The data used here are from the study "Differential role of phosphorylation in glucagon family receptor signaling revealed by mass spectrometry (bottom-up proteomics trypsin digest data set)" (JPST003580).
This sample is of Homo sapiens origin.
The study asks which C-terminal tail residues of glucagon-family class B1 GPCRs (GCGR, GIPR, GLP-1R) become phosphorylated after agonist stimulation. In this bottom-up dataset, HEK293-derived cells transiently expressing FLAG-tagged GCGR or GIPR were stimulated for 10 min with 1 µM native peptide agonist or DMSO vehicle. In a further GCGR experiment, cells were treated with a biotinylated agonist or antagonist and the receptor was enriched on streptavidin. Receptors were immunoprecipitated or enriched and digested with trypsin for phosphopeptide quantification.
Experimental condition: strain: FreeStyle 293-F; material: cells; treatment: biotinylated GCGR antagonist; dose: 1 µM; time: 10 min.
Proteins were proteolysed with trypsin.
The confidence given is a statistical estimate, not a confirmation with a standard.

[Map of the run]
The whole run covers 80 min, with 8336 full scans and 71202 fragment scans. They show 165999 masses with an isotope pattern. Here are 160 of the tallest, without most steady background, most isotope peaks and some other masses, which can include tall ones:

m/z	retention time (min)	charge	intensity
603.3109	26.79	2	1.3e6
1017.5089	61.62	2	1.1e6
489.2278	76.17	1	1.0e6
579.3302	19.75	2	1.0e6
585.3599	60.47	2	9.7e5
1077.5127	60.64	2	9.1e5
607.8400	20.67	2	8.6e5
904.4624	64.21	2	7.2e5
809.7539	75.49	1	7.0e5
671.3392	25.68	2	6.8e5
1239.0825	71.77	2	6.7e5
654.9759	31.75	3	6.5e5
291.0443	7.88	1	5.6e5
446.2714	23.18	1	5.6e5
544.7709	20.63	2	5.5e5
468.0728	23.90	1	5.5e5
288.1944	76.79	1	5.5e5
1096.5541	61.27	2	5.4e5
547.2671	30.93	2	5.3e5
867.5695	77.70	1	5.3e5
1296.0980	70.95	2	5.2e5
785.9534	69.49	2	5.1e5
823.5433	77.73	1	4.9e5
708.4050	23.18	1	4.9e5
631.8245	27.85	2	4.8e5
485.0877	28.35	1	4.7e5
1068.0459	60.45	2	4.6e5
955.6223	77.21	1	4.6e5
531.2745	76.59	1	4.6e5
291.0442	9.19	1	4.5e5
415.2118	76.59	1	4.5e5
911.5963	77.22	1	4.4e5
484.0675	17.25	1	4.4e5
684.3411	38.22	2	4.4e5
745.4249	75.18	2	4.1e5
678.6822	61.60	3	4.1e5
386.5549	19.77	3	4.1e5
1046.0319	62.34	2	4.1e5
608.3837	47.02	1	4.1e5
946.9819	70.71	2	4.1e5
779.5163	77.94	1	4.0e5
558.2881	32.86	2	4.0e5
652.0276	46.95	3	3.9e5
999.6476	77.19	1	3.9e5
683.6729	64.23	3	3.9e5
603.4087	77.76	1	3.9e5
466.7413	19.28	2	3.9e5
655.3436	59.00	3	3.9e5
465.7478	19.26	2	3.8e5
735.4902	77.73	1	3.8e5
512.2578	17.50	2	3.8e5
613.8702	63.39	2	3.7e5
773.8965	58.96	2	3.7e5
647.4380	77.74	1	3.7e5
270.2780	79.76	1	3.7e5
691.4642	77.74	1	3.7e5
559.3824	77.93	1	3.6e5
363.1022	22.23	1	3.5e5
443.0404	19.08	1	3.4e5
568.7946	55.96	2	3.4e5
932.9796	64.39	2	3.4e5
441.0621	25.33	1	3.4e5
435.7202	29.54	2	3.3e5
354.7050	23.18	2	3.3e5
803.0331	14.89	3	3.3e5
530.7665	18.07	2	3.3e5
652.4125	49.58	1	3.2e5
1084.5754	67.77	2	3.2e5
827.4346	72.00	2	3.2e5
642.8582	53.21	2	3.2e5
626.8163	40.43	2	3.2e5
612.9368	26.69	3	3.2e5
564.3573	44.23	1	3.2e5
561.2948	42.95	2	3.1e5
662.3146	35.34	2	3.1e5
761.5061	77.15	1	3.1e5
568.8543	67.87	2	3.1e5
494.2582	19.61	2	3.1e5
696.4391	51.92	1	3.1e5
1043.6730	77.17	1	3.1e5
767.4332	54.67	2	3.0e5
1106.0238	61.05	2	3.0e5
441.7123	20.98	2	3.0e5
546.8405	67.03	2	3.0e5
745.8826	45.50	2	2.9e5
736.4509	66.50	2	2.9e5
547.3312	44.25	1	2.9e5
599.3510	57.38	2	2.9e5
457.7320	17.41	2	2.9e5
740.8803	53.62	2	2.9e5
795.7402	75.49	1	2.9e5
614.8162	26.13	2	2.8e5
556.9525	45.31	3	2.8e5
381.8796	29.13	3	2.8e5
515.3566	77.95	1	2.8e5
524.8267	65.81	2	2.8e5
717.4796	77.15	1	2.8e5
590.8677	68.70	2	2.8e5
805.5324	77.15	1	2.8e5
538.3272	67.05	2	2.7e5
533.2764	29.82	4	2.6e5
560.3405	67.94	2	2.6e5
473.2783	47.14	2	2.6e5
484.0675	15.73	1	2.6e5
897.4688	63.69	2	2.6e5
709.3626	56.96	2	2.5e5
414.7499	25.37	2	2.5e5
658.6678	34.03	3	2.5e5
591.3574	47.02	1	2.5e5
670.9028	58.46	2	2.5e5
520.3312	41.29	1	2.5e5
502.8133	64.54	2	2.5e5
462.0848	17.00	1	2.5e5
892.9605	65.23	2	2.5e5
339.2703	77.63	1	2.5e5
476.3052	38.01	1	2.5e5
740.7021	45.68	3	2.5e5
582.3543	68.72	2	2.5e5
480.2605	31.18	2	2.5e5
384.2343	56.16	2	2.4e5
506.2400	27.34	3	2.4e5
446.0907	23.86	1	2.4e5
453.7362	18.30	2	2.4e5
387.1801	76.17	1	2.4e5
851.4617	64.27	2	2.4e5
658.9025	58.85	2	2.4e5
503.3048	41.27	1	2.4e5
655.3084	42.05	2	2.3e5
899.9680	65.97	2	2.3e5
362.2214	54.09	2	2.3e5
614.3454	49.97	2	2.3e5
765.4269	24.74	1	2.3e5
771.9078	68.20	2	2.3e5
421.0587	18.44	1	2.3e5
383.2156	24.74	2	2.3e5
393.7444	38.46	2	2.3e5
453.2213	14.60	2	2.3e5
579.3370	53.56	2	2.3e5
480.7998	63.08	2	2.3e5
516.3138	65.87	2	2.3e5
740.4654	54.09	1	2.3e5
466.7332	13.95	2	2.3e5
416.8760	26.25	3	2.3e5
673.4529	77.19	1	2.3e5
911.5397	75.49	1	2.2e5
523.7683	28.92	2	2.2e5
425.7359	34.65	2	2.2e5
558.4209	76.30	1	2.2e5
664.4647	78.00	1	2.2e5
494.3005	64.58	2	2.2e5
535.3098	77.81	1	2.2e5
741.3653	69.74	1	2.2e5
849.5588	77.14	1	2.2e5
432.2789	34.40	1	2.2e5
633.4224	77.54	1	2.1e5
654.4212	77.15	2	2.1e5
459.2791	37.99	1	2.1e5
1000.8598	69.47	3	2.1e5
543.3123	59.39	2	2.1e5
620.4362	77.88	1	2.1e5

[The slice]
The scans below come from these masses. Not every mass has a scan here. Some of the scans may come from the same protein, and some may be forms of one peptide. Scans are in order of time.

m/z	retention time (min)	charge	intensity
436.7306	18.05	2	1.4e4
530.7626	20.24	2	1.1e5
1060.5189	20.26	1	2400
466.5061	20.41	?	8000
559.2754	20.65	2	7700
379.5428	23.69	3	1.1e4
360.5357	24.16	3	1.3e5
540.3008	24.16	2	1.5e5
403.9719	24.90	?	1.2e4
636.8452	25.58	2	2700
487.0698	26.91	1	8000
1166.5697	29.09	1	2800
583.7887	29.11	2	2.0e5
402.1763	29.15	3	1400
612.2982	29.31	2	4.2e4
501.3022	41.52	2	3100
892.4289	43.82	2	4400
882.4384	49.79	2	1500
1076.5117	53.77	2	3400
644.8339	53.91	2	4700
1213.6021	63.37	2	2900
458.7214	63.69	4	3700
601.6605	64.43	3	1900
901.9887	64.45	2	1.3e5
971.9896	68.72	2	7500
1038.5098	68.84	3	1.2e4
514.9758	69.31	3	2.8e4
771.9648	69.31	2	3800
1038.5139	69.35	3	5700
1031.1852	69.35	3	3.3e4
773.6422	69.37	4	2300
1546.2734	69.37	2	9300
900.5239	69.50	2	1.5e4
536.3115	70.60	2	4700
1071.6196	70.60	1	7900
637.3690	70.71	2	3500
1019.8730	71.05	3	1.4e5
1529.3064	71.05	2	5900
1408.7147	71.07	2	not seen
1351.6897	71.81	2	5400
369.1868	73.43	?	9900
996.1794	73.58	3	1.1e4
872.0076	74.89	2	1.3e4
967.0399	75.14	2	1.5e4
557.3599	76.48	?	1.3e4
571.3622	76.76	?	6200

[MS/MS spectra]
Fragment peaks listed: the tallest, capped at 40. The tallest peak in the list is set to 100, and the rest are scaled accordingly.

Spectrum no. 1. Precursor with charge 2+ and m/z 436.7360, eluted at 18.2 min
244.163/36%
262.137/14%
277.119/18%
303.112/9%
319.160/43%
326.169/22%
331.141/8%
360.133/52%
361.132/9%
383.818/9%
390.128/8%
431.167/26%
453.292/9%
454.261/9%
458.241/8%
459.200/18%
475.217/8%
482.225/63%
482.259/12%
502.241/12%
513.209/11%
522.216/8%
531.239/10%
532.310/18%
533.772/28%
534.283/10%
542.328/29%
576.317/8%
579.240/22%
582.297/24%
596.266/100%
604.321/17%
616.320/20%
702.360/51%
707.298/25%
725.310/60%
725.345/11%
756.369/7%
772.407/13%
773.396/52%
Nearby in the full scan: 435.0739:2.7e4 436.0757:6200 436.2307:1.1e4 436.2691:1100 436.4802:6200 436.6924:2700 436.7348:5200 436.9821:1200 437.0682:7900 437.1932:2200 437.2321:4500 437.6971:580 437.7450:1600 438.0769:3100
Assignment: VAC(cam)AQVPK
Match confidence: 0.98
Explained peaks:
y2	244.163
AC(cam)A internal	303.112
b3	331.141
C(cam)AQ internal	360.133
AC(cam)AQ internal	431.167
y4-NH3	454.261
C(cam)AQV internal	459.200
b5-NH3	513.209
y5	542.328
y6	702.360
y7-NH3	756.369
y7	773.396

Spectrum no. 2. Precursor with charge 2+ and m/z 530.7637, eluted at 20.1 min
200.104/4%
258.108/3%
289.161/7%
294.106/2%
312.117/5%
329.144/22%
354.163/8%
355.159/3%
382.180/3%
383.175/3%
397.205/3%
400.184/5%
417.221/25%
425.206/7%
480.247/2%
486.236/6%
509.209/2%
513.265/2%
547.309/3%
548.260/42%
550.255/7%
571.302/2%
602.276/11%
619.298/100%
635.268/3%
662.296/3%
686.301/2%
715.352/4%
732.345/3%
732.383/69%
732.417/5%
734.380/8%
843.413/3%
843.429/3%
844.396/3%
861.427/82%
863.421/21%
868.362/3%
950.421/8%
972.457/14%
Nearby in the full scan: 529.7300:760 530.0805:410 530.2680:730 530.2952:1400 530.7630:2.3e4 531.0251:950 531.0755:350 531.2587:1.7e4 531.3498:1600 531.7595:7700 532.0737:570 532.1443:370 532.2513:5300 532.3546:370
Assignment: AQEIAMQNR
Match confidence: 0.99
Explained peaks:
b2	200.104
QE internal	258.108
y2	289.161
b3-NH3	312.117
b3	329.144
y3	417.221
b4-NH3	425.206
y8-H2O++	486.236
b5	513.265
y4	548.260
y5-NH3	602.276
y5	619.298
y6-NH3	715.352
y6	732.383
y7-H2O	843.413
y7-NH3	844.396
y7	861.427
y8-NH3	972.457

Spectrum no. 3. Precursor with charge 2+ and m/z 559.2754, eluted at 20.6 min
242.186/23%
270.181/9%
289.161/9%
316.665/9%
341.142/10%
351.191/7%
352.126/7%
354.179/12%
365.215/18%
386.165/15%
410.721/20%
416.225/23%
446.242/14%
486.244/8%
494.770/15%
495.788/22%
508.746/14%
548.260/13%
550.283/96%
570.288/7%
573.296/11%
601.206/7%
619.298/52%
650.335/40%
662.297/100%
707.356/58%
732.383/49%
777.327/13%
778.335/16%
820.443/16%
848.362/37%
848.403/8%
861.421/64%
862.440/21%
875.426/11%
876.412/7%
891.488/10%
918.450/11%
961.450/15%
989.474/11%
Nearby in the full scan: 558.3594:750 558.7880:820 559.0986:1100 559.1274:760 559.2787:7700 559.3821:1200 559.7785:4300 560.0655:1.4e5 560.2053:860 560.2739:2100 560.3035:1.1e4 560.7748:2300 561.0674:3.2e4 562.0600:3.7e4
Relative to scan 2, the neutral mass is about 57.02 Da heavier. The peaks in common include that scan's y2, y4, y5, y6 and y7. Shifted by that mass: scan 2's b3 to 386.165, b5 to 570.288.
Assignment: (cam)-AQEIAMQNR
Match confidence: 0.75
Close rivals: another sequence or form [0.25]
Explained peaks:
y2	289.161
b3	386.165
y8-H2O++	486.244
y4	548.260
b5	570.288
y5	619.298
y6	732.383
y7	861.421
y8	989.474

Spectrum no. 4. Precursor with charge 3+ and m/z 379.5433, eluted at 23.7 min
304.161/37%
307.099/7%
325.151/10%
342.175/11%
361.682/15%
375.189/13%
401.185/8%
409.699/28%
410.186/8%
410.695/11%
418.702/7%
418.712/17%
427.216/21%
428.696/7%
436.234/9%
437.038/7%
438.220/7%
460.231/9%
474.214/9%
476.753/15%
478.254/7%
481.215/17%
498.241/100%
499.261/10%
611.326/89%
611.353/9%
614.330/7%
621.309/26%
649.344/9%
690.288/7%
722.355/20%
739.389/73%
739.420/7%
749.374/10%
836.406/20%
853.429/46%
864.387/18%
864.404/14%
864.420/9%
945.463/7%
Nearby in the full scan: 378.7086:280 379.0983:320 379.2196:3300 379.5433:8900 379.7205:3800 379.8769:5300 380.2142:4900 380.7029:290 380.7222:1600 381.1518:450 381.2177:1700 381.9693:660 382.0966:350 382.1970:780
Assignment: ALVNQLH(cam)ER
Match confidence: 0.75
Close rivals: another sequence or form [0.25]
Explained peaks:
y2	304.161
VNQ internal	342.175
y5-NH3++	361.682
y6-NH3++	418.702
y6++	427.216
y7++	476.753
y3-NH3	481.215
y3	498.241
y4	611.326
y5-NH3	722.355
y5	739.389
y6-NH3	836.406
y6	853.429

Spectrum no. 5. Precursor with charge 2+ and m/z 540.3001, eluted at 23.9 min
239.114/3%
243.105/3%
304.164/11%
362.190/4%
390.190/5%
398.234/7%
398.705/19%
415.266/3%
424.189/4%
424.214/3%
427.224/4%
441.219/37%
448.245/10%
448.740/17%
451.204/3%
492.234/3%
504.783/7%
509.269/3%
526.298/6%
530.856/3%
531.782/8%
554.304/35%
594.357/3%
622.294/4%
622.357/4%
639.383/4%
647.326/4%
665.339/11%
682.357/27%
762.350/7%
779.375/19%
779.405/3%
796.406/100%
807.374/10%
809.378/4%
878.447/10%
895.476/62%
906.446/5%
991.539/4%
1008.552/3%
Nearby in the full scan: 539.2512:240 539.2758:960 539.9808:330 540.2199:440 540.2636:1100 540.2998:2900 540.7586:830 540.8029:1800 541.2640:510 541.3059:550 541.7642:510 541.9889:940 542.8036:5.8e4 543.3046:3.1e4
Assignment: ALVNQLHER
Match confidence: 0.99
Explained peaks:
y2	304.164
y6-NH3++	390.190
b4	398.234
y6++	398.705
y3-NH3	424.189
y3	441.219
y7++	448.245
y8++	504.783
b5-NH3	509.269
b5	526.298
p-NH3++	531.782
y4	554.304
b6-NH3	622.357
b6	639.383
y5-NH3	665.339
y5	682.357
y6-NH3	779.375
y6	796.406
y7-NH3	878.447
y7	895.476
y8-NH3	991.539
y8	1008.552

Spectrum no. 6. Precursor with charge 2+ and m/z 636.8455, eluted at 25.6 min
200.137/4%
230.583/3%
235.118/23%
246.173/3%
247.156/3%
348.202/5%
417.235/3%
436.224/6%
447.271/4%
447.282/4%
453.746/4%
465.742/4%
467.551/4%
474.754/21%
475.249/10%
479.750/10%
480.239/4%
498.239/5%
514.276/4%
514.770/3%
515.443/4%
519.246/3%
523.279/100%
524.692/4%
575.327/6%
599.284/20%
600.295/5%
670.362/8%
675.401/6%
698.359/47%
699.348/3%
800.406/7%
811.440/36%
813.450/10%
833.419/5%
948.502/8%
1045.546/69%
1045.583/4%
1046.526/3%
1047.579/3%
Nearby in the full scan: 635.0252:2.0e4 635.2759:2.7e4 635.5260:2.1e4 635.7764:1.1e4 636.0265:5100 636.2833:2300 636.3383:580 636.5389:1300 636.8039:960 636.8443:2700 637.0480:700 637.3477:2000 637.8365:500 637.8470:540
Assignment: (cam)-GIPHLVTHDAR
Match confidence: 0.45
Close rivals: another sequence or form [0.55]
Explained peaks:
a2	200.137
PH internal	235.118
IPH internal	348.202
PHLV internal	447.271
y8-H2O++	465.742
y8++	474.754
y4-H2O	480.239
y4	498.239
b9++	514.276
y9-NH3++	514.770
y9++	523.279
b5	575.327
y5	599.284
y6	698.359
y7	811.440
y8	948.502
y9	1045.546

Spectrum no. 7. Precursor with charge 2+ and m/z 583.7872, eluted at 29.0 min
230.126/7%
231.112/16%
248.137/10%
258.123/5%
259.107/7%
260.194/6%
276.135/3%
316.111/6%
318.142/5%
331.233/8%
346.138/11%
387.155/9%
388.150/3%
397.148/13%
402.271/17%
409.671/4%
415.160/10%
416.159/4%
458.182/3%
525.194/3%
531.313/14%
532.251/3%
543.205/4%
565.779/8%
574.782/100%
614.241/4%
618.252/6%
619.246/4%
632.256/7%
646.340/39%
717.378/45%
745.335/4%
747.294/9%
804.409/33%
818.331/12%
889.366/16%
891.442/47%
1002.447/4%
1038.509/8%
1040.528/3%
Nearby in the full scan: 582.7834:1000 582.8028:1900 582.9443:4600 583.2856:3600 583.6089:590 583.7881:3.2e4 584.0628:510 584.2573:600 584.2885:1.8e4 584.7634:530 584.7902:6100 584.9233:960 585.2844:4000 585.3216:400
Assignment: QFSSADEAALK
Match confidence: 0.99
Explained peaks:
a2	248.137
b2-H2O	258.123
b2-NH3	259.107
y2	260.194
b2	276.135
ADE internal	316.111
y3	331.233
b3-NH3	346.138
y4	402.271
y5	531.313
p-H2O++	574.782
b6-H2O	618.252
y6	646.340
y7	717.378
b7-H2O	747.294
y8	804.409
b8-H2O	818.331
b9-H2O	889.366
y9	891.442
b10-H2O	1002.447
y10	1038.509

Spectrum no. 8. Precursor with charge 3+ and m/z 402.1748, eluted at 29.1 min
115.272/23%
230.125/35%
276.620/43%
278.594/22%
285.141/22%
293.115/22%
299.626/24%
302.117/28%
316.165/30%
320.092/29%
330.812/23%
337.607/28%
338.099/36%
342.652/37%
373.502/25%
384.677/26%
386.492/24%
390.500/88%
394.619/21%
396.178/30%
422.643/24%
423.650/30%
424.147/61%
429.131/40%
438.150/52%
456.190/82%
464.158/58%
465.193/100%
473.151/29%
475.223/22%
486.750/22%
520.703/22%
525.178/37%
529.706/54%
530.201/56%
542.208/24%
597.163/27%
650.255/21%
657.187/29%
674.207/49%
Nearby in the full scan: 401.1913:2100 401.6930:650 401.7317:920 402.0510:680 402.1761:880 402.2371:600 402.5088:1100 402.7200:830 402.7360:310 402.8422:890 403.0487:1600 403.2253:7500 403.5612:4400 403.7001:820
Assignment: none found

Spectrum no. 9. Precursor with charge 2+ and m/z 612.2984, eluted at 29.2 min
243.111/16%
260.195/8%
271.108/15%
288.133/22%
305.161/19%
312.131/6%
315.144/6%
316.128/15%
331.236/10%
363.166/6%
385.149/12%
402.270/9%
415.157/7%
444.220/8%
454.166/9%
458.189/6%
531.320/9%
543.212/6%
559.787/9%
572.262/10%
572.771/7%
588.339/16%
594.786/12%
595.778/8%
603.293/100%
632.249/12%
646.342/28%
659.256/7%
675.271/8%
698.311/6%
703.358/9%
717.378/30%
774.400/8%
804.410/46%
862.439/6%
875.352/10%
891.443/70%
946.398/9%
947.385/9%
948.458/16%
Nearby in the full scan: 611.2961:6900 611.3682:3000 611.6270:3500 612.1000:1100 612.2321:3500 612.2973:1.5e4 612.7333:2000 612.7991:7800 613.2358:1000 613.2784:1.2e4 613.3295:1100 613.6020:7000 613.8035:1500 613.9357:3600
Compared with scan 7, this peptide measures about 57.02 Da heavier. Shared peaks include scan 7's y2, y3, y4, y5, y6, y7, y8 and y9.
Assignment: (cam)-QFSSADEAALK
Match confidence: 0.75
Close rivals: another sequence or form [0.25]
Explained peaks:
y2	260.195
a2	305.161
b2-H2O	315.144
b2-NH3	316.128
y3	331.236
y4	402.270
y5	531.320
p-H2O++	603.293
y6	646.342
b6-H2O	675.271
y7	717.378
y8	804.410
b8-H2O	875.352
y9	891.443
b9-H2O	946.398
b9-NH3	947.385

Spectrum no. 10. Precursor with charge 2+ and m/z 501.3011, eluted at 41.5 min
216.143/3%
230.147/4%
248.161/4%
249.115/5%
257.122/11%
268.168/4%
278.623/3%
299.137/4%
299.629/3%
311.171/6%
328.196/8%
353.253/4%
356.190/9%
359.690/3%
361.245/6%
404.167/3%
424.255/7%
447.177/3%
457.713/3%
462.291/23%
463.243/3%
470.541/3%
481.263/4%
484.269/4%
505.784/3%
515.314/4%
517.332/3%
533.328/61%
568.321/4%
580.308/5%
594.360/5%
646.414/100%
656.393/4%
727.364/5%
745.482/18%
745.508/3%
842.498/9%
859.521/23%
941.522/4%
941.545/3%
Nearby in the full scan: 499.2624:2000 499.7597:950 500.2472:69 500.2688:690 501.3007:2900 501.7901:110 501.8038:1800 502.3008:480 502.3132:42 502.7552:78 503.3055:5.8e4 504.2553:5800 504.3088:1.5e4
Assignment: AANVLATITK
Match confidence: 0.99
Explained peaks:
y2-H2O	230.147
y2	248.161
b3	257.122
a4	328.196
b4	356.190
y3	361.245
y4	462.291
y5-H2O	515.314
y5	533.328
y6	646.414
y7	745.482
y8-NH3	842.498
y8	859.521

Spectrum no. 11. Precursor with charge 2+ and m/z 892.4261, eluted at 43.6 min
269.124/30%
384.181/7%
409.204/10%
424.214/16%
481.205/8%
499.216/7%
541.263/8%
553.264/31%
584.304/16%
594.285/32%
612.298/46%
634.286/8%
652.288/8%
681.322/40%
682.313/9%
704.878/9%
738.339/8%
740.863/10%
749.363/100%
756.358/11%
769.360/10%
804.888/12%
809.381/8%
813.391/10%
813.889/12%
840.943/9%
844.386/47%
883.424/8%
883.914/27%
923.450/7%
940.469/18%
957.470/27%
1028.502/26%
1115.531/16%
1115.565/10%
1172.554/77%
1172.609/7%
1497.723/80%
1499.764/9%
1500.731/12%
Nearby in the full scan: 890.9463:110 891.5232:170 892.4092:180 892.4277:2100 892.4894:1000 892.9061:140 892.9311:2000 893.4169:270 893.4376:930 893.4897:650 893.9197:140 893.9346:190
Assignment: GTQPDLGSALYQENYK
Match confidence: 0.99
Explained peaks:
b3-H2O	269.124
b4	384.181
y3	424.214
b5-H2O	481.205
b5	499.216
PDLGSA internal	541.263
y4	553.264
a6	584.304
b6-H2O	594.285
b6	612.298
b7-NH3	652.288
y5	681.322
b8-H2O	738.339
y13-NH3++	740.863
y13++	749.363
b8	756.358
y14-NH3++	804.888
b9-H2O	809.381
y14++	813.391
y14++ M+1	813.889
y6	844.386
p-H2O++	883.424
p-NH3++	883.914
b10-NH3	923.450
b10	940.469
y7	957.470
y8	1028.502
y9	1115.531
y10	1172.554
y13	1497.723

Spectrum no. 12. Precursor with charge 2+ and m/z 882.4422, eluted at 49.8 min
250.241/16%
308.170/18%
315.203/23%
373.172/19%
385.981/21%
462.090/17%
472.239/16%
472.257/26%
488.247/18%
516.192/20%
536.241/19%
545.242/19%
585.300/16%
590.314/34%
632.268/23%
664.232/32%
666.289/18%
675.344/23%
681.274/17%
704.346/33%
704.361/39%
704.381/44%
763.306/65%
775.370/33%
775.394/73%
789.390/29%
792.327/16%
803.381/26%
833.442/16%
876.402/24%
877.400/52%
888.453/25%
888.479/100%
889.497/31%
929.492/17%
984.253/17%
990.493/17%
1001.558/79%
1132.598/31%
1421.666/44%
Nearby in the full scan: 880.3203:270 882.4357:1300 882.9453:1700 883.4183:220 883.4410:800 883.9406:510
Assignment: VSGVEC(cam)MIIAND(cam)ATVK
Match confidence: 0.70
Close rivals: another sequence or form [0.30]
Explained peaks:
SGVE internal	373.172
b5	472.239
y5	590.314
b6	632.268
y6	704.361
b7	763.306
y7	775.394
y14++	789.390
b8	876.402
y8	888.479
y9	1001.558
y10	1132.598
y12	1421.666

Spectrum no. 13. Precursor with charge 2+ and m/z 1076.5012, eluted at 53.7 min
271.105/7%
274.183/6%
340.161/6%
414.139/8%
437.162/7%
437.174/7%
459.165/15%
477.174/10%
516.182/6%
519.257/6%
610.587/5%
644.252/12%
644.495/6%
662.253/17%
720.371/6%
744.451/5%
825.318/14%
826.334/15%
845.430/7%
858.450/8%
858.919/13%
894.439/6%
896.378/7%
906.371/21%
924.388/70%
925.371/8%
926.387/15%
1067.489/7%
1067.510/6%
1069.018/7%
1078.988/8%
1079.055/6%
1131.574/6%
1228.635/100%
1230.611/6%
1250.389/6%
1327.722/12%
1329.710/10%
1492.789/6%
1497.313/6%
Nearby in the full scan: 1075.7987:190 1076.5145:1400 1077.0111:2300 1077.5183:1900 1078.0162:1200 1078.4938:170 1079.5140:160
Assignment: GSC(cam)TAGGAYVPAMADENIIVR
Match confidence: 0.90
Explained peaks:
y2	274.183
b5-H2O	459.165
b5	477.174
b6-H2O	516.182
b8-H2O	644.252
b8	662.253
b9	825.318
b10-H2O	906.371
b10	924.388
p-H2O++	1067.510
y10	1131.574
y11	1228.635
y12	1327.722

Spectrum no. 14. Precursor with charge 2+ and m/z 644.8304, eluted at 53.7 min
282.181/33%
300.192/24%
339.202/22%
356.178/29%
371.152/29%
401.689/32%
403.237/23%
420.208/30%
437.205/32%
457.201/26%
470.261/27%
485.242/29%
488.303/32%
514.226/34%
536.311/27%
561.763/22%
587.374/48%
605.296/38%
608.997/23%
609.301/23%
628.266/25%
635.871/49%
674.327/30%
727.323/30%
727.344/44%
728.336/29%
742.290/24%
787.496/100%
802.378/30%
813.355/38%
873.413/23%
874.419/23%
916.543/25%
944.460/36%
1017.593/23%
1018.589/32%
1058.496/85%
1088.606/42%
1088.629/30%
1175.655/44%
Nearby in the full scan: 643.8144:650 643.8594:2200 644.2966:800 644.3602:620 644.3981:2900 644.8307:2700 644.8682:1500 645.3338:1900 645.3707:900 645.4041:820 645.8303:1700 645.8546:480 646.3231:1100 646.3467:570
Assignment: ISVMGGEQAANVL
Match confidence: 0.99
Explained peaks:
b3-H2O	282.181
b3	300.192
y5-NH3	470.261
b7	674.327
b8	802.378
b9	873.413
b9 M+1	874.419
b10	944.460
b11	1058.496

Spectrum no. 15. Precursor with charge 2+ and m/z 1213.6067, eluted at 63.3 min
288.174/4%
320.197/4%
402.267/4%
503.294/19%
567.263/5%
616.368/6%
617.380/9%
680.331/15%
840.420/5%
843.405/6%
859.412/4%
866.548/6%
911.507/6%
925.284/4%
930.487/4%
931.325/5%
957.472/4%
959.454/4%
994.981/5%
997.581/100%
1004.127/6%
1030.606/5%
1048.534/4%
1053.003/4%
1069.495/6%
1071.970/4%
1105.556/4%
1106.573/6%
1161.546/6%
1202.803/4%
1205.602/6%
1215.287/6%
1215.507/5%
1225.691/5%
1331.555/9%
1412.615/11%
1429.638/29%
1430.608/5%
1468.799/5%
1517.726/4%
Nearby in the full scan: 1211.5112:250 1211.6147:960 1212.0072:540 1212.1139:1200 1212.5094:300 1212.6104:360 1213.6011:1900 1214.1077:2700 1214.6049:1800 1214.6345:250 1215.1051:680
Assignment: FAGYQLYDNEEVPGGGIITGIGR
Match confidence: 0.90
Explained peaks:
y5	503.294
b5	567.263
y6	616.368
b6	680.331
b7	843.405
y18++	930.487
y11	997.581
y13	1225.691
b12-NH3	1412.615
b12	1429.638
y15	1468.799

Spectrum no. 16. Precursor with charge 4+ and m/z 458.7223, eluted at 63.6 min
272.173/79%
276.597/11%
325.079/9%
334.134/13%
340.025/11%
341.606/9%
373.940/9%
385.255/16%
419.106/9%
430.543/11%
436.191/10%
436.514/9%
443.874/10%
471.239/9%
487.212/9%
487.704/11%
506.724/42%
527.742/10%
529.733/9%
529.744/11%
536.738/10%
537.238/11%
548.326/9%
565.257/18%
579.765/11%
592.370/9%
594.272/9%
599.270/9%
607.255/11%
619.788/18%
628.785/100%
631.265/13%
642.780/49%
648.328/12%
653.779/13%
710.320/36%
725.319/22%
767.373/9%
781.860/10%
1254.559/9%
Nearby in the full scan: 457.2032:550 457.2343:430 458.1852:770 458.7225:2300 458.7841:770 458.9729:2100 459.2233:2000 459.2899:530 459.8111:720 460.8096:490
Assignment: LPC(cam)IYLVDSGGAYLPR + a calcium ion in place of two protons (+37.947 Da) (site open)
Match confidence: 0.40
Close rivals: another sequence or form [0.60]
Explained peaks:
y2	272.173
y3	385.255
y9++	487.212
y10-H2O++	527.742
y10++	536.738
y10++ M+1	537.238
y4	548.326

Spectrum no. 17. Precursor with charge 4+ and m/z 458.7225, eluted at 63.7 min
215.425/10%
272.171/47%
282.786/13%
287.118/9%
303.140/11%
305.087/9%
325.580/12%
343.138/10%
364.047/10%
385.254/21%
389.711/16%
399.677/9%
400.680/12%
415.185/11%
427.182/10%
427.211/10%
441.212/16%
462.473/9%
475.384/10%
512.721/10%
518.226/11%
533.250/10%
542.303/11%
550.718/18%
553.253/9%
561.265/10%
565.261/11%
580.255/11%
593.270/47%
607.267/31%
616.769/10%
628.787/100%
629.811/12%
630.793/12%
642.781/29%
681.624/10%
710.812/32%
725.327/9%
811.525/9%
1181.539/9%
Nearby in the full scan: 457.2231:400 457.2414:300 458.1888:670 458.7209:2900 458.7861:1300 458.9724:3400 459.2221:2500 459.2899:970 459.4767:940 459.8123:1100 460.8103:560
Assignment: LPC(cam)IYLVDSGGAYLPR and a calcium ion in place of two protons (+37.947 Da), position not fixed by the fragments
Match confidence: 0.40
Close rivals: another sequence or form [0.60]
Explained peaks:
y2	272.171
y3	385.254

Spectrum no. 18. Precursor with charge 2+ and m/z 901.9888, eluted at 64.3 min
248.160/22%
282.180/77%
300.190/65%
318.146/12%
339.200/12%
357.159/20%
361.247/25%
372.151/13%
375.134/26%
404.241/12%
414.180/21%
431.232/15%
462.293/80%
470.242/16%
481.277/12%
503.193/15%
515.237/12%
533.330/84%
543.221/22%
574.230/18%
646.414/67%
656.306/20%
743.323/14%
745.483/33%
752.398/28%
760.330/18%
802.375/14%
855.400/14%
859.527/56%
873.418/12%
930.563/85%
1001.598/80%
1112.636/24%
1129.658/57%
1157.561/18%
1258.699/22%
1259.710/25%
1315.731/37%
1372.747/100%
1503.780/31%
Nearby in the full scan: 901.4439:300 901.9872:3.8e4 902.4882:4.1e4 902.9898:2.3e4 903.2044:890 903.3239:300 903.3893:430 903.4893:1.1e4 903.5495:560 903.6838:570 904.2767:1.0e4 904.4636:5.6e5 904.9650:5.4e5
Relative to scan 14, the neutral mass is about 514.32 Da heavier. Recurring here: that scan's b3, b8 and b9.
Assignment: ISVMGGEQAANVLATITK
Match confidence: 0.99
Explained peaks:
y2	248.160
b3-H2O	282.180
b3	300.190
y3	361.247
GGEQ internal	372.151
MGGE internal	375.134
b4	431.232
y4	462.293
b5-H2O	470.242
y5	533.330
y6	646.414
b7-H2O	656.306
y7	745.483
y15++	752.398
b8	802.375
b9-H2O	855.400
y8	859.527
b9	873.418
y9	930.563
y10	1001.598
y11-NH3	1112.636
y11	1129.658
b12	1157.561
y12	1258.699
y12 M+1	1259.710
y13	1315.731
y14	1372.747
y15	1503.780

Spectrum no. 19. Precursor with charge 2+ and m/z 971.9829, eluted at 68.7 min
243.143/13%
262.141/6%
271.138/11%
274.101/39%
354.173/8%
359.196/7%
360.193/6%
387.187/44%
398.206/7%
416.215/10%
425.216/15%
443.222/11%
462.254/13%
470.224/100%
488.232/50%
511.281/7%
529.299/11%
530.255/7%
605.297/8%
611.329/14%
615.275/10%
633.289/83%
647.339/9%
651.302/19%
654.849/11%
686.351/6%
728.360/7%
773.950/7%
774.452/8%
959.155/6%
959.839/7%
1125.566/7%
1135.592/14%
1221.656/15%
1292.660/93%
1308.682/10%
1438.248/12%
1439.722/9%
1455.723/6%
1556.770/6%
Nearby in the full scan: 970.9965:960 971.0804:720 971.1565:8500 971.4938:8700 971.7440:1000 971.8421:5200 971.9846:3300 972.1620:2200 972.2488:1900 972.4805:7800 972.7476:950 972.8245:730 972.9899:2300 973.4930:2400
Assignment: (cam)-TDITYPAGFMDVISIDK
Match confidence: 0.40
Close rivals: another sequence or form [0.60]
Explained peaks:
y2	262.141
b2	274.101
a3	359.196
b3	387.187
y4	462.254
b4-H2O	470.224
b4	488.232
b5-H2O	633.289
b5	651.302
y13++	728.360
y12	1292.660
y13	1455.723
y14	1556.770

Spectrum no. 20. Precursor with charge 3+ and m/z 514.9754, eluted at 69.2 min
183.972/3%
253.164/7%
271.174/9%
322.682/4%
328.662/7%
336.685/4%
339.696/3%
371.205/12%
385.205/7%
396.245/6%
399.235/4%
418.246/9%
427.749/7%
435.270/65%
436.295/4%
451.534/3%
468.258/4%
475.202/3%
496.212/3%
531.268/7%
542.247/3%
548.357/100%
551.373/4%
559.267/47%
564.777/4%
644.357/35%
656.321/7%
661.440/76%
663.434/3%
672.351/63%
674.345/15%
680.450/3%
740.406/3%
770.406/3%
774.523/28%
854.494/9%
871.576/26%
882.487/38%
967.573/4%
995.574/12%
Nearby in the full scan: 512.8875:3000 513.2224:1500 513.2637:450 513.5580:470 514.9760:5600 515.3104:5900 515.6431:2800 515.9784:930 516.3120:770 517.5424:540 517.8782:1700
Assignment: LREC(cam)LPLIIFLR
Match confidence: 0.99
Explained peaks:
b2-NH3	253.164
y2-NH3	271.174
b6++	385.205
b3	399.235
y3-NH3	418.246
y3	435.270
y7++	436.295
a4	531.268
y4	548.357
b4	559.267
a5	644.357
y5	661.440
b5	672.351
y6	774.523
a7	854.494
y7	871.576
b7	882.487
a8	967.573
b8	995.574

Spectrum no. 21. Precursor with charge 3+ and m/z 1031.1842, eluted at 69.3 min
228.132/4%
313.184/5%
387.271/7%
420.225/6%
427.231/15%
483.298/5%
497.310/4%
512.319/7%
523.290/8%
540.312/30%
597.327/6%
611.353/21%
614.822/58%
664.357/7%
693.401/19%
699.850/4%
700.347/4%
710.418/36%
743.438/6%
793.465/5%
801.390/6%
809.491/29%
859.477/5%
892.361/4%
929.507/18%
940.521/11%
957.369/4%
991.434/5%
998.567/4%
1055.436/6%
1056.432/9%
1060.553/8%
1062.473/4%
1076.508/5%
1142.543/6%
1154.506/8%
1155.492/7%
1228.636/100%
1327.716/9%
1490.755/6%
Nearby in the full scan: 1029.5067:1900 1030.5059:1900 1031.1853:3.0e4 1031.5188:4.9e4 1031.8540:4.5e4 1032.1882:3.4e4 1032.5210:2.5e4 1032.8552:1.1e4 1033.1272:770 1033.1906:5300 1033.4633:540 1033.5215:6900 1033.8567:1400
Assignment: NIAQIAVVMGSC(cam)TAGGAYVPAMADENIIVR
Match confidence: 0.90
Explained peaks:
b2	228.132
IAQ internal	313.184
y3	387.271
b4	427.231
a5	512.319
b5-NH3	523.290
b5	540.312
b6	611.353
y11++	614.822
y12++	664.357
b7-NH3	693.401
b7	710.418
y6	743.438
y15-NH3++	801.390
b8	809.491
y8	929.507
b9	940.521
y9	1060.553
y21++	1076.508
y11	1228.636
y12	1327.716
y13	1490.755

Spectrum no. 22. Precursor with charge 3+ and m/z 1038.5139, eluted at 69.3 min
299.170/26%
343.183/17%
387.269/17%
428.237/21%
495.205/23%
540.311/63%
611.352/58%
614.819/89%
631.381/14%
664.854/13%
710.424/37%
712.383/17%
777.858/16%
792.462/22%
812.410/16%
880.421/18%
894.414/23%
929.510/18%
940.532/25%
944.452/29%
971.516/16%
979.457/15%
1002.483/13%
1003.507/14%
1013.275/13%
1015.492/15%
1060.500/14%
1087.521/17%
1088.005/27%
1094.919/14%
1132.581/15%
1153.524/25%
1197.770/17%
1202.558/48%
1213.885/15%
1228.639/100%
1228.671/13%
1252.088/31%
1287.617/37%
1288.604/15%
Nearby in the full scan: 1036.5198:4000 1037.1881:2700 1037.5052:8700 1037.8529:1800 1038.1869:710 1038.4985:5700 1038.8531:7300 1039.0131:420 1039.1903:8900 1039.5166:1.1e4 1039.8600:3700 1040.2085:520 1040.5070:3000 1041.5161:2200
Assignment: no confident match

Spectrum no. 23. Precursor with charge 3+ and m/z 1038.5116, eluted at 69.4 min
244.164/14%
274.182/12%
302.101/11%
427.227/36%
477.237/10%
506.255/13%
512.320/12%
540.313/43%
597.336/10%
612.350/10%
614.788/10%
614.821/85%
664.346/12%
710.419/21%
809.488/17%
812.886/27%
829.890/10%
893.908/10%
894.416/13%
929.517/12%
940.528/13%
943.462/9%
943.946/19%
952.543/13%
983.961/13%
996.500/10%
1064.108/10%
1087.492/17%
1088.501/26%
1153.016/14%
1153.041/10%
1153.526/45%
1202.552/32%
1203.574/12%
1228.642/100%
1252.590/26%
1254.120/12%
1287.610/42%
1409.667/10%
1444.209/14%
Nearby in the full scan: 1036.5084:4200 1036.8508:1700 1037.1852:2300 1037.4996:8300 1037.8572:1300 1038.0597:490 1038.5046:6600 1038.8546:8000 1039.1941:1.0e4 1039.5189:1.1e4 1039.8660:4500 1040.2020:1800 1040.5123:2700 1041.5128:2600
Assignment: none found

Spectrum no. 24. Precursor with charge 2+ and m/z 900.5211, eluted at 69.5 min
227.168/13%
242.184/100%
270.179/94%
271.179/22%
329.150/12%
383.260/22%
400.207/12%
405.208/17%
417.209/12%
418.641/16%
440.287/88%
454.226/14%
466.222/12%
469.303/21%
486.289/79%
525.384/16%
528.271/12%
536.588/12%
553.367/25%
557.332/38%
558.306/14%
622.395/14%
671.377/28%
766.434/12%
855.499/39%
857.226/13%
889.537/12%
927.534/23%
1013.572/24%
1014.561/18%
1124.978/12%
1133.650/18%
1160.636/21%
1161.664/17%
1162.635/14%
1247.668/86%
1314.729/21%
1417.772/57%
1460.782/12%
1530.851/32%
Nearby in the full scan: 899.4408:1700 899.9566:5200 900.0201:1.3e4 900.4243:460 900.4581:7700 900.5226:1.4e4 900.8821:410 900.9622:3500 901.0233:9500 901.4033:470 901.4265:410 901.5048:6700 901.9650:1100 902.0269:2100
Assignment: (cam)-LVLGLSFSAALNAPIEK
Match confidence: 0.70
Close rivals: another sequence or form [0.30]
Explained peaks:
a2	242.184
b2	270.179
b3	383.260
b4	440.287
y4	486.289
b5	553.367
y5	557.332
b6-H2O	622.395
y6	671.377
y7-H2O	766.434
y8	855.499
b9-H2O	927.534
y10	1013.572
y11	1160.636
y12	1247.668
b13	1314.729
y14	1417.772
y15	1530.851

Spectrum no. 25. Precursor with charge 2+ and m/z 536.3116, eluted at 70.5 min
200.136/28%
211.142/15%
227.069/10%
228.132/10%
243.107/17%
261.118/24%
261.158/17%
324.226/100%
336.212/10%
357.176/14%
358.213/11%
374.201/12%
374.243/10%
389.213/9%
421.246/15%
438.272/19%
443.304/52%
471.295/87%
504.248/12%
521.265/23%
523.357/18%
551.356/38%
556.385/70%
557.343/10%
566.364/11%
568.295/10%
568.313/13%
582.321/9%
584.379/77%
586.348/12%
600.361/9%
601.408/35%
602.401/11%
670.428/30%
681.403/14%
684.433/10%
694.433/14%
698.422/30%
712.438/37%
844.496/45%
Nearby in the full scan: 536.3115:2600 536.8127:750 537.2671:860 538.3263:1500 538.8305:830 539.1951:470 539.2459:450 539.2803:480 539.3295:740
Assignment: NIPLLFLQN
Match confidence: 0.99
Explained peaks:
a2	200.136
b2	228.132
y2-H2O	243.107
y2	261.118
IPL internal	324.226
y3-NH3	357.176
y3	374.201
LLF internal	374.243
b4-NH3	421.246
b4	438.272
PLLF internal	471.295
y4-NH3	504.248
y4	521.265
a5	523.357
b5	551.356
PLLFL internal	584.379
a6	670.428
b6-NH3	681.403
b6	698.422
PLLFLQ internal	712.438
y7	844.496

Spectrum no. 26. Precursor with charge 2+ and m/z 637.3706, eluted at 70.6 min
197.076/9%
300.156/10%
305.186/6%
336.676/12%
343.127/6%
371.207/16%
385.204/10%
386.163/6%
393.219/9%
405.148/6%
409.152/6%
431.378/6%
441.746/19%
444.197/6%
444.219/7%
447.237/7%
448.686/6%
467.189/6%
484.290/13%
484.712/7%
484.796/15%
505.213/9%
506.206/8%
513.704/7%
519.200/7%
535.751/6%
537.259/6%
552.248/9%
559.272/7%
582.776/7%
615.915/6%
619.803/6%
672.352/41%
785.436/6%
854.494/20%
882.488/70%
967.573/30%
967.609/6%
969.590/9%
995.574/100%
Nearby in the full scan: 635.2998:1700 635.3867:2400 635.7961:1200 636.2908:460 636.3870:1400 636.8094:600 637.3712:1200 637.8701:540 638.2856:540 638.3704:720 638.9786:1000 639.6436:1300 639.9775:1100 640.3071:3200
Against scan 20, this peptide measures about 269.18 Da lighter. Shared peaks include scan 20's b4, b5, b6++, b7 and b8.
Assignment: LREC(cam)LPLIIF
Match confidence: 0.95
Explained peaks:
b5++	336.676
b6++	385.204
b7++	441.746
b4	559.272
b5	672.352
a7	854.494
b7	882.488
a8	967.573
b8	995.574

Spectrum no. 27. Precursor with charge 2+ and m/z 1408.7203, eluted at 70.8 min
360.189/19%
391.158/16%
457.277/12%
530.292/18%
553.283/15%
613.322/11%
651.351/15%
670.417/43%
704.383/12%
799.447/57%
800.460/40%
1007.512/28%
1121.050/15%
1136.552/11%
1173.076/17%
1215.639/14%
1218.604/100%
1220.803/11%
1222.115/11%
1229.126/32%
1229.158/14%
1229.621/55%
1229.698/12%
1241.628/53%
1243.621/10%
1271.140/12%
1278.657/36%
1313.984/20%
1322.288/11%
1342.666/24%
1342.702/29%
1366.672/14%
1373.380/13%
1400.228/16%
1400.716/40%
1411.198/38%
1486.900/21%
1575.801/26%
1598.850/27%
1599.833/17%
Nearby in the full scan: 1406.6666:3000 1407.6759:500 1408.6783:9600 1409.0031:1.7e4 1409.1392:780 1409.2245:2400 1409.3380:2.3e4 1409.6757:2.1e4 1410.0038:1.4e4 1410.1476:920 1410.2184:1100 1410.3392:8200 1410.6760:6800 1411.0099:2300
Assignment: KLDVTIEPSEEPLFPADELYGIVGAN
Match confidence: 0.90
Explained peaks:
y4	360.189
y6	530.292
b6	670.417
b7	799.447
y12	1218.604
b22++	1229.126
b22++ M+1	1229.621
b11	1241.628
b23++	1278.657
b25++	1342.702
p-NH3++	1400.228
y15	1575.801
b14	1598.850

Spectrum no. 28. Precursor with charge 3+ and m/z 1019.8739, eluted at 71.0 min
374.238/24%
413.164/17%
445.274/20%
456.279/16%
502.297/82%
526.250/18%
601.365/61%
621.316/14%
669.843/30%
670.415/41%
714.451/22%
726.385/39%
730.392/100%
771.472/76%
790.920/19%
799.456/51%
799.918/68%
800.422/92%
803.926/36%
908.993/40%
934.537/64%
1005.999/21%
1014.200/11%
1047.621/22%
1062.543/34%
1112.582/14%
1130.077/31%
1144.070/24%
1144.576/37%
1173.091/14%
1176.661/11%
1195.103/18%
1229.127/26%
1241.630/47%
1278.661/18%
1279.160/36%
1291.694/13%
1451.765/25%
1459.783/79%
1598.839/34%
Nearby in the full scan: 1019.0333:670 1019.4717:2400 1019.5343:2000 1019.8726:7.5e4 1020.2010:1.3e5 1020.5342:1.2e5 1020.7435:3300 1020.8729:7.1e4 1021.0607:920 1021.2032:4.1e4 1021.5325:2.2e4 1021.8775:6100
Relative to scan 27, this peptide measures about 241.17 Da heavier. Shared peaks include scan 27's b6, b7, b11, b14, b22++ and b23++. Moved by the same mass: scan 27's y4 to 601.365 (y6 here), y6 to 771.472 (y8 here), y12 to 1459.783 (y14 here).
Assignment: KLDVTIEPSEEPLFPADELYGIVGANLK
Match confidence: 0.99
Explained peaks:
y3	374.238
PADE internal	413.164
y4	445.274
b4	456.279
y5	502.297
PADEL internal	526.250
y6	601.365
b11++	621.316
b12++	669.843
b6	670.415
y7	714.451
b13++	726.385
y14++	730.392
y8	771.472
b14-H2O++	790.920
b7	799.456
b14++	799.918
b14++ M+1	800.422
y15++	803.926
y17++	908.993
y9	934.537
b18++	1005.999
p-NH3+++	1014.200
y10	1047.621
b19++	1062.543
b10	1112.582
y21++	1130.077
b20++	1144.070
b20++ M+1	1144.576
y11	1176.661
b22++	1229.127
b11	1241.630
b23++	1278.661
b23++ M+1	1279.160
y12	1291.694
b13	1451.765
y14	1459.783
b14	1598.839

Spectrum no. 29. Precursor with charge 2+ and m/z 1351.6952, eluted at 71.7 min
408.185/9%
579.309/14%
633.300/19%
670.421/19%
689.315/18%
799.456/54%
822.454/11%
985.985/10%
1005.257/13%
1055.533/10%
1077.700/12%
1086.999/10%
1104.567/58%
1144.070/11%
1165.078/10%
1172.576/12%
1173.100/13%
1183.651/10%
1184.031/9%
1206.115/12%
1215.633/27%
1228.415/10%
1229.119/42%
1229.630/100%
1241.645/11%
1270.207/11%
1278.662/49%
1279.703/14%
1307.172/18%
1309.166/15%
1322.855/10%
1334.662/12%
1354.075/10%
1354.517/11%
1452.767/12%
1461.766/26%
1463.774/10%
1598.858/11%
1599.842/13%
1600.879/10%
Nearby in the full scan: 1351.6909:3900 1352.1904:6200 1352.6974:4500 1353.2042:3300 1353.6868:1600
Relative to scan 27, the neutral mass is about 114.05 Da lighter. Shared peaks include that scan's b6, b7, b11, b14, b22++ and b23++. Shifted by that mass: scan 27's y12 to 1104.567 (y11 here), y15 to 1461.766 (y14 here).
Assignment: KLDVTIEPSEEPLFPADELYGIVGA
Match confidence: 0.90
Explained peaks:
y6	579.309
b6	670.421
PADELY internal	689.315
b7	799.456
y11	1104.567
b20++	1144.070
b21++	1172.576
b22++	1229.119
b22++ M+1	1229.630
b11	1241.645
b23++	1278.662
b24++	1307.172
y14	1461.766
b14	1598.858

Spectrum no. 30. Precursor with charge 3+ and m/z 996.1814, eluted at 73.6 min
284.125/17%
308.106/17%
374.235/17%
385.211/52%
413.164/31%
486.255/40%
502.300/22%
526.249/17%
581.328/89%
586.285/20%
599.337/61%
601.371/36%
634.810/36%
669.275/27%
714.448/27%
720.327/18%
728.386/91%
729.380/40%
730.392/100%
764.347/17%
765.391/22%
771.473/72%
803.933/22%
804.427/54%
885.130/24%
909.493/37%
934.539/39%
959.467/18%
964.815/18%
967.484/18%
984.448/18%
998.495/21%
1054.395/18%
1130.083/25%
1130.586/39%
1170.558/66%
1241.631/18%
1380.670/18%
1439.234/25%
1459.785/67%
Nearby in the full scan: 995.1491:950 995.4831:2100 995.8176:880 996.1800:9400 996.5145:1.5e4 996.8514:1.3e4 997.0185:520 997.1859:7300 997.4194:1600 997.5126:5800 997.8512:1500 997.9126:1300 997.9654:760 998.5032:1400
Relative to scan 28, this peptide measures about 71.08 Da lighter. Recurring here: that scan's y6, y7, y8, y9, y14, y14++, y15++ and y21++. Moved by the same mass: that scan's b4 to 385.211 (b3 here), b6 to 599.337 (b5 here), b7 to 728.386 (b6 here), b11 to 1170.558 (b10 here), b13 to 1380.670 (b12 here).
Assignment: (cam)-LDVTIEPSEEPLFPADELYGIVGANLK
Match confidence: 0.75
Close rivals: another sequence or form [0.25]
Explained peaks:
PAD internal	284.125
y3	374.235
b3	385.211
b4	486.255
y5	502.300
PADEL internal	526.249
b5-H2O	581.328
b5	599.337
y6	601.371
y7	714.448
b6	728.386
y14++	730.392
y8	771.473
y15++	803.933
y9	934.539
y21++	1130.083
y21++ M+1	1130.586
b10	1170.558
b12	1380.670
y14	1459.785

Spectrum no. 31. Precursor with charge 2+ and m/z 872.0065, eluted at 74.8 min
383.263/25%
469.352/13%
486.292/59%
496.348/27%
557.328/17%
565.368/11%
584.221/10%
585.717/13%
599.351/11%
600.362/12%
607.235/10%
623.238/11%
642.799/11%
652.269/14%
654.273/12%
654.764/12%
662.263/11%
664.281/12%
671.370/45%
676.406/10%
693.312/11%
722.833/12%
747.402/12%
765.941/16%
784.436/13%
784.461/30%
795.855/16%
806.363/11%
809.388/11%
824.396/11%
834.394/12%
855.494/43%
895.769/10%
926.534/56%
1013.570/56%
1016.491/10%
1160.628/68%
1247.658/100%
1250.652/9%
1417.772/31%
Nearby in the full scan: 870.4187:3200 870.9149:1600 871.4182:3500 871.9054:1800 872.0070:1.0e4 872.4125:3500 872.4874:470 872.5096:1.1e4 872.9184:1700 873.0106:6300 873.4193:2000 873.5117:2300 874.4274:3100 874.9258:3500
Assignment: LVLGLSFSAALNAPIEK
Match confidence: 0.99
Explained peaks:
b4	383.263
y4	486.292
b5	496.348
y5	557.328
b6-H2O	565.368
y6	671.370
y15++	765.941
y7	784.461
y8	855.494
y9	926.534
y10	1013.570
y11	1160.628
y12	1247.658
y14	1417.772

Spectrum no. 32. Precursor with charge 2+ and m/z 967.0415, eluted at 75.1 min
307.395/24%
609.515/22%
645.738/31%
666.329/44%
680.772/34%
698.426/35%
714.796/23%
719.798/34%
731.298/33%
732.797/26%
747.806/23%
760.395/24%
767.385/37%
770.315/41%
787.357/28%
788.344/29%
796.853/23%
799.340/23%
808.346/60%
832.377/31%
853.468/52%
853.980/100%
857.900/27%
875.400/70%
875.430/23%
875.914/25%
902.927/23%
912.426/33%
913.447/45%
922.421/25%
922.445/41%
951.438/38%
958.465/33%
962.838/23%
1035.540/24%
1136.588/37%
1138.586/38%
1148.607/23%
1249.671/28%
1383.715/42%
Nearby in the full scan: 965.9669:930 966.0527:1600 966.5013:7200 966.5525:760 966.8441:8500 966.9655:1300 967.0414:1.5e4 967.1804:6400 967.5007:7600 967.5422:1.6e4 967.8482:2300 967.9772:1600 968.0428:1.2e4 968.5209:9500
Assignment: NIPLLFLQNITGFMVGR
Match confidence: 0.90
Explained peaks:
y6	666.329
b6	698.426
y7	767.385
y15++	853.468
Probable co-eluting peptide: NVLIFDLGGGTFDVSILTIDDGIFEVK/3 at m/z 966.51, with y8 922.445, y9 1035.540, y10 1136.588, y11 1249.671

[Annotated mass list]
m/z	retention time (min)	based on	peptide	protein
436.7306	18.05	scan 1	VAC(cam)AQVPK	MCCC2
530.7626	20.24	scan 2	AQEIAMQNR	MCCC2
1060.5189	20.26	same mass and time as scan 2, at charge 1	AQEIAMQNR	MCCC2
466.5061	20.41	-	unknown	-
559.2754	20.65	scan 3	(cam)-AQEIAMQNR (uncertain)	MCCC2, if the peptide is right
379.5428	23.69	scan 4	ALVNQLH(cam)ER (uncertain)	MCCC2, if the peptide is right
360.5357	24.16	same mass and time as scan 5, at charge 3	ALVNQLHER	MCCC2
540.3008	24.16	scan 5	ALVNQLHER	MCCC2
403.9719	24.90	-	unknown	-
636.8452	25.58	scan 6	(cam)-GIPHLVTHDAR (only a guess)	RPS4X (or a close relative), if the peptide is right
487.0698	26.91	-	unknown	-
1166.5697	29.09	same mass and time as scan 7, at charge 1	QFSSADEAALK	MCCC2
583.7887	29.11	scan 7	QFSSADEAALK	MCCC2
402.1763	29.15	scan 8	unknown	-
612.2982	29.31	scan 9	(cam)-QFSSADEAALK (uncertain)	MCCC2, if the peptide is right
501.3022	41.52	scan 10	AANVLATITK	MCCC2
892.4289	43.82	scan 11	GTQPDLGSALYQENYK	MCCC2
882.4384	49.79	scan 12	VSGVEC(cam)MIIAND(cam)ATVK (uncertain)	MCCC2, if the peptide is right
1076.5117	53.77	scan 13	GSC(cam)TAGGAYVPAMADENIIVR	MCCC2
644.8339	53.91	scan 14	ISVMGGEQAANVL	MCCC2
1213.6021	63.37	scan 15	FAGYQLYDNEEVPGGGIITGIGR	MCCC2
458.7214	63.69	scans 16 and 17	LPC(cam)IYLVDSGGAYLPR with a calcium ion in place of two protons (+37.947 Da) (unlocalised) (only a guess)	MCCC2, if the peptide is right
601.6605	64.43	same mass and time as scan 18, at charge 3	ISVMGGEQAANVLATITK	MCCC2
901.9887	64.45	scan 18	ISVMGGEQAANVLATITK	MCCC2
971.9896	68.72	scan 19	(cam)-TDITYPAGFMDVISIDK (only a guess)	RPS4X, if the peptide is right
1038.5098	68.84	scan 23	unknown	-
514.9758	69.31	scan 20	LREC(cam)LPLIIFLR	RPS4X
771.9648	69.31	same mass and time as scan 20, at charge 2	LREC(cam)LPLIIFLR	RPS4X
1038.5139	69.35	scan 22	unknown	-
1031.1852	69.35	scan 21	NIAQIAVVMGSC(cam)TAGGAYVPAMADENIIVR	MCCC2
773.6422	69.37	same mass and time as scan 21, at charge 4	NIAQIAVVMGSC(cam)TAGGAYVPAMADENIIVR	MCCC2
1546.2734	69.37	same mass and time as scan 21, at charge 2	NIAQIAVVMGSC(cam)TAGGAYVPAMADENIIVR	MCCC2
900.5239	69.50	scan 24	(cam)-LVLGLSFSAALNAPIEK (uncertain)	MCCC2, if the peptide is right
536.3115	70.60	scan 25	NIPLLFLQN	MCCC2
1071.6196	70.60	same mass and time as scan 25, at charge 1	NIPLLFLQN	MCCC2
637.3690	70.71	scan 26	LREC(cam)LPLIIF	RPS4X
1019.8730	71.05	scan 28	KLDVTIEPSEEPLFPADELYGIVGANLK	MCCC2
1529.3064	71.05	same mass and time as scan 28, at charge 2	KLDVTIEPSEEPLFPADELYGIVGANLK	MCCC2
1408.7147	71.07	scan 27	KLDVTIEPSEEPLFPADELYGIVGAN	MCCC2
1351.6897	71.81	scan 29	KLDVTIEPSEEPLFPADELYGIVGA	MCCC2
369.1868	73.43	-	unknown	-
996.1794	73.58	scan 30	(cam)-LDVTIEPSEEPLFPADELYGIVGANLK (uncertain)	MCCC2, if the peptide is right
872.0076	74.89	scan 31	LVLGLSFSAALNAPIEK	MCCC2
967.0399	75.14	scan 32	NIPLLFLQNITGFMVGR	MCCC2
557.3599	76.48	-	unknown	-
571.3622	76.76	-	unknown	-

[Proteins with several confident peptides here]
- Scans 1, 2, 5, 7, 10, 11, 13, 14, 15, 18, 21, 25, 27, 28, 29, 31 and 32: 17 peptides of Methylcrotonoyl-CoA carboxylase beta chain, mitochondrial (MCCC2, Q9HCC0). These scans cover residues 32-47, 51-59, 103-125, 156-164, 205-234, 299-326, 395-411, 429-436, 470-487, 496-506 and 539-555 of its 563 residues. Scans 3, 4, 9, 12, 16, 17, 24 and 30 may belong here too.
- Scans 20 and 26: 2 peptides of Small ribosomal subunit protein eS4, X isoform (RPS4X, P62701). These scans cover residues 38-49 of its 263 residues. Scans 6 and 19 may belong here too.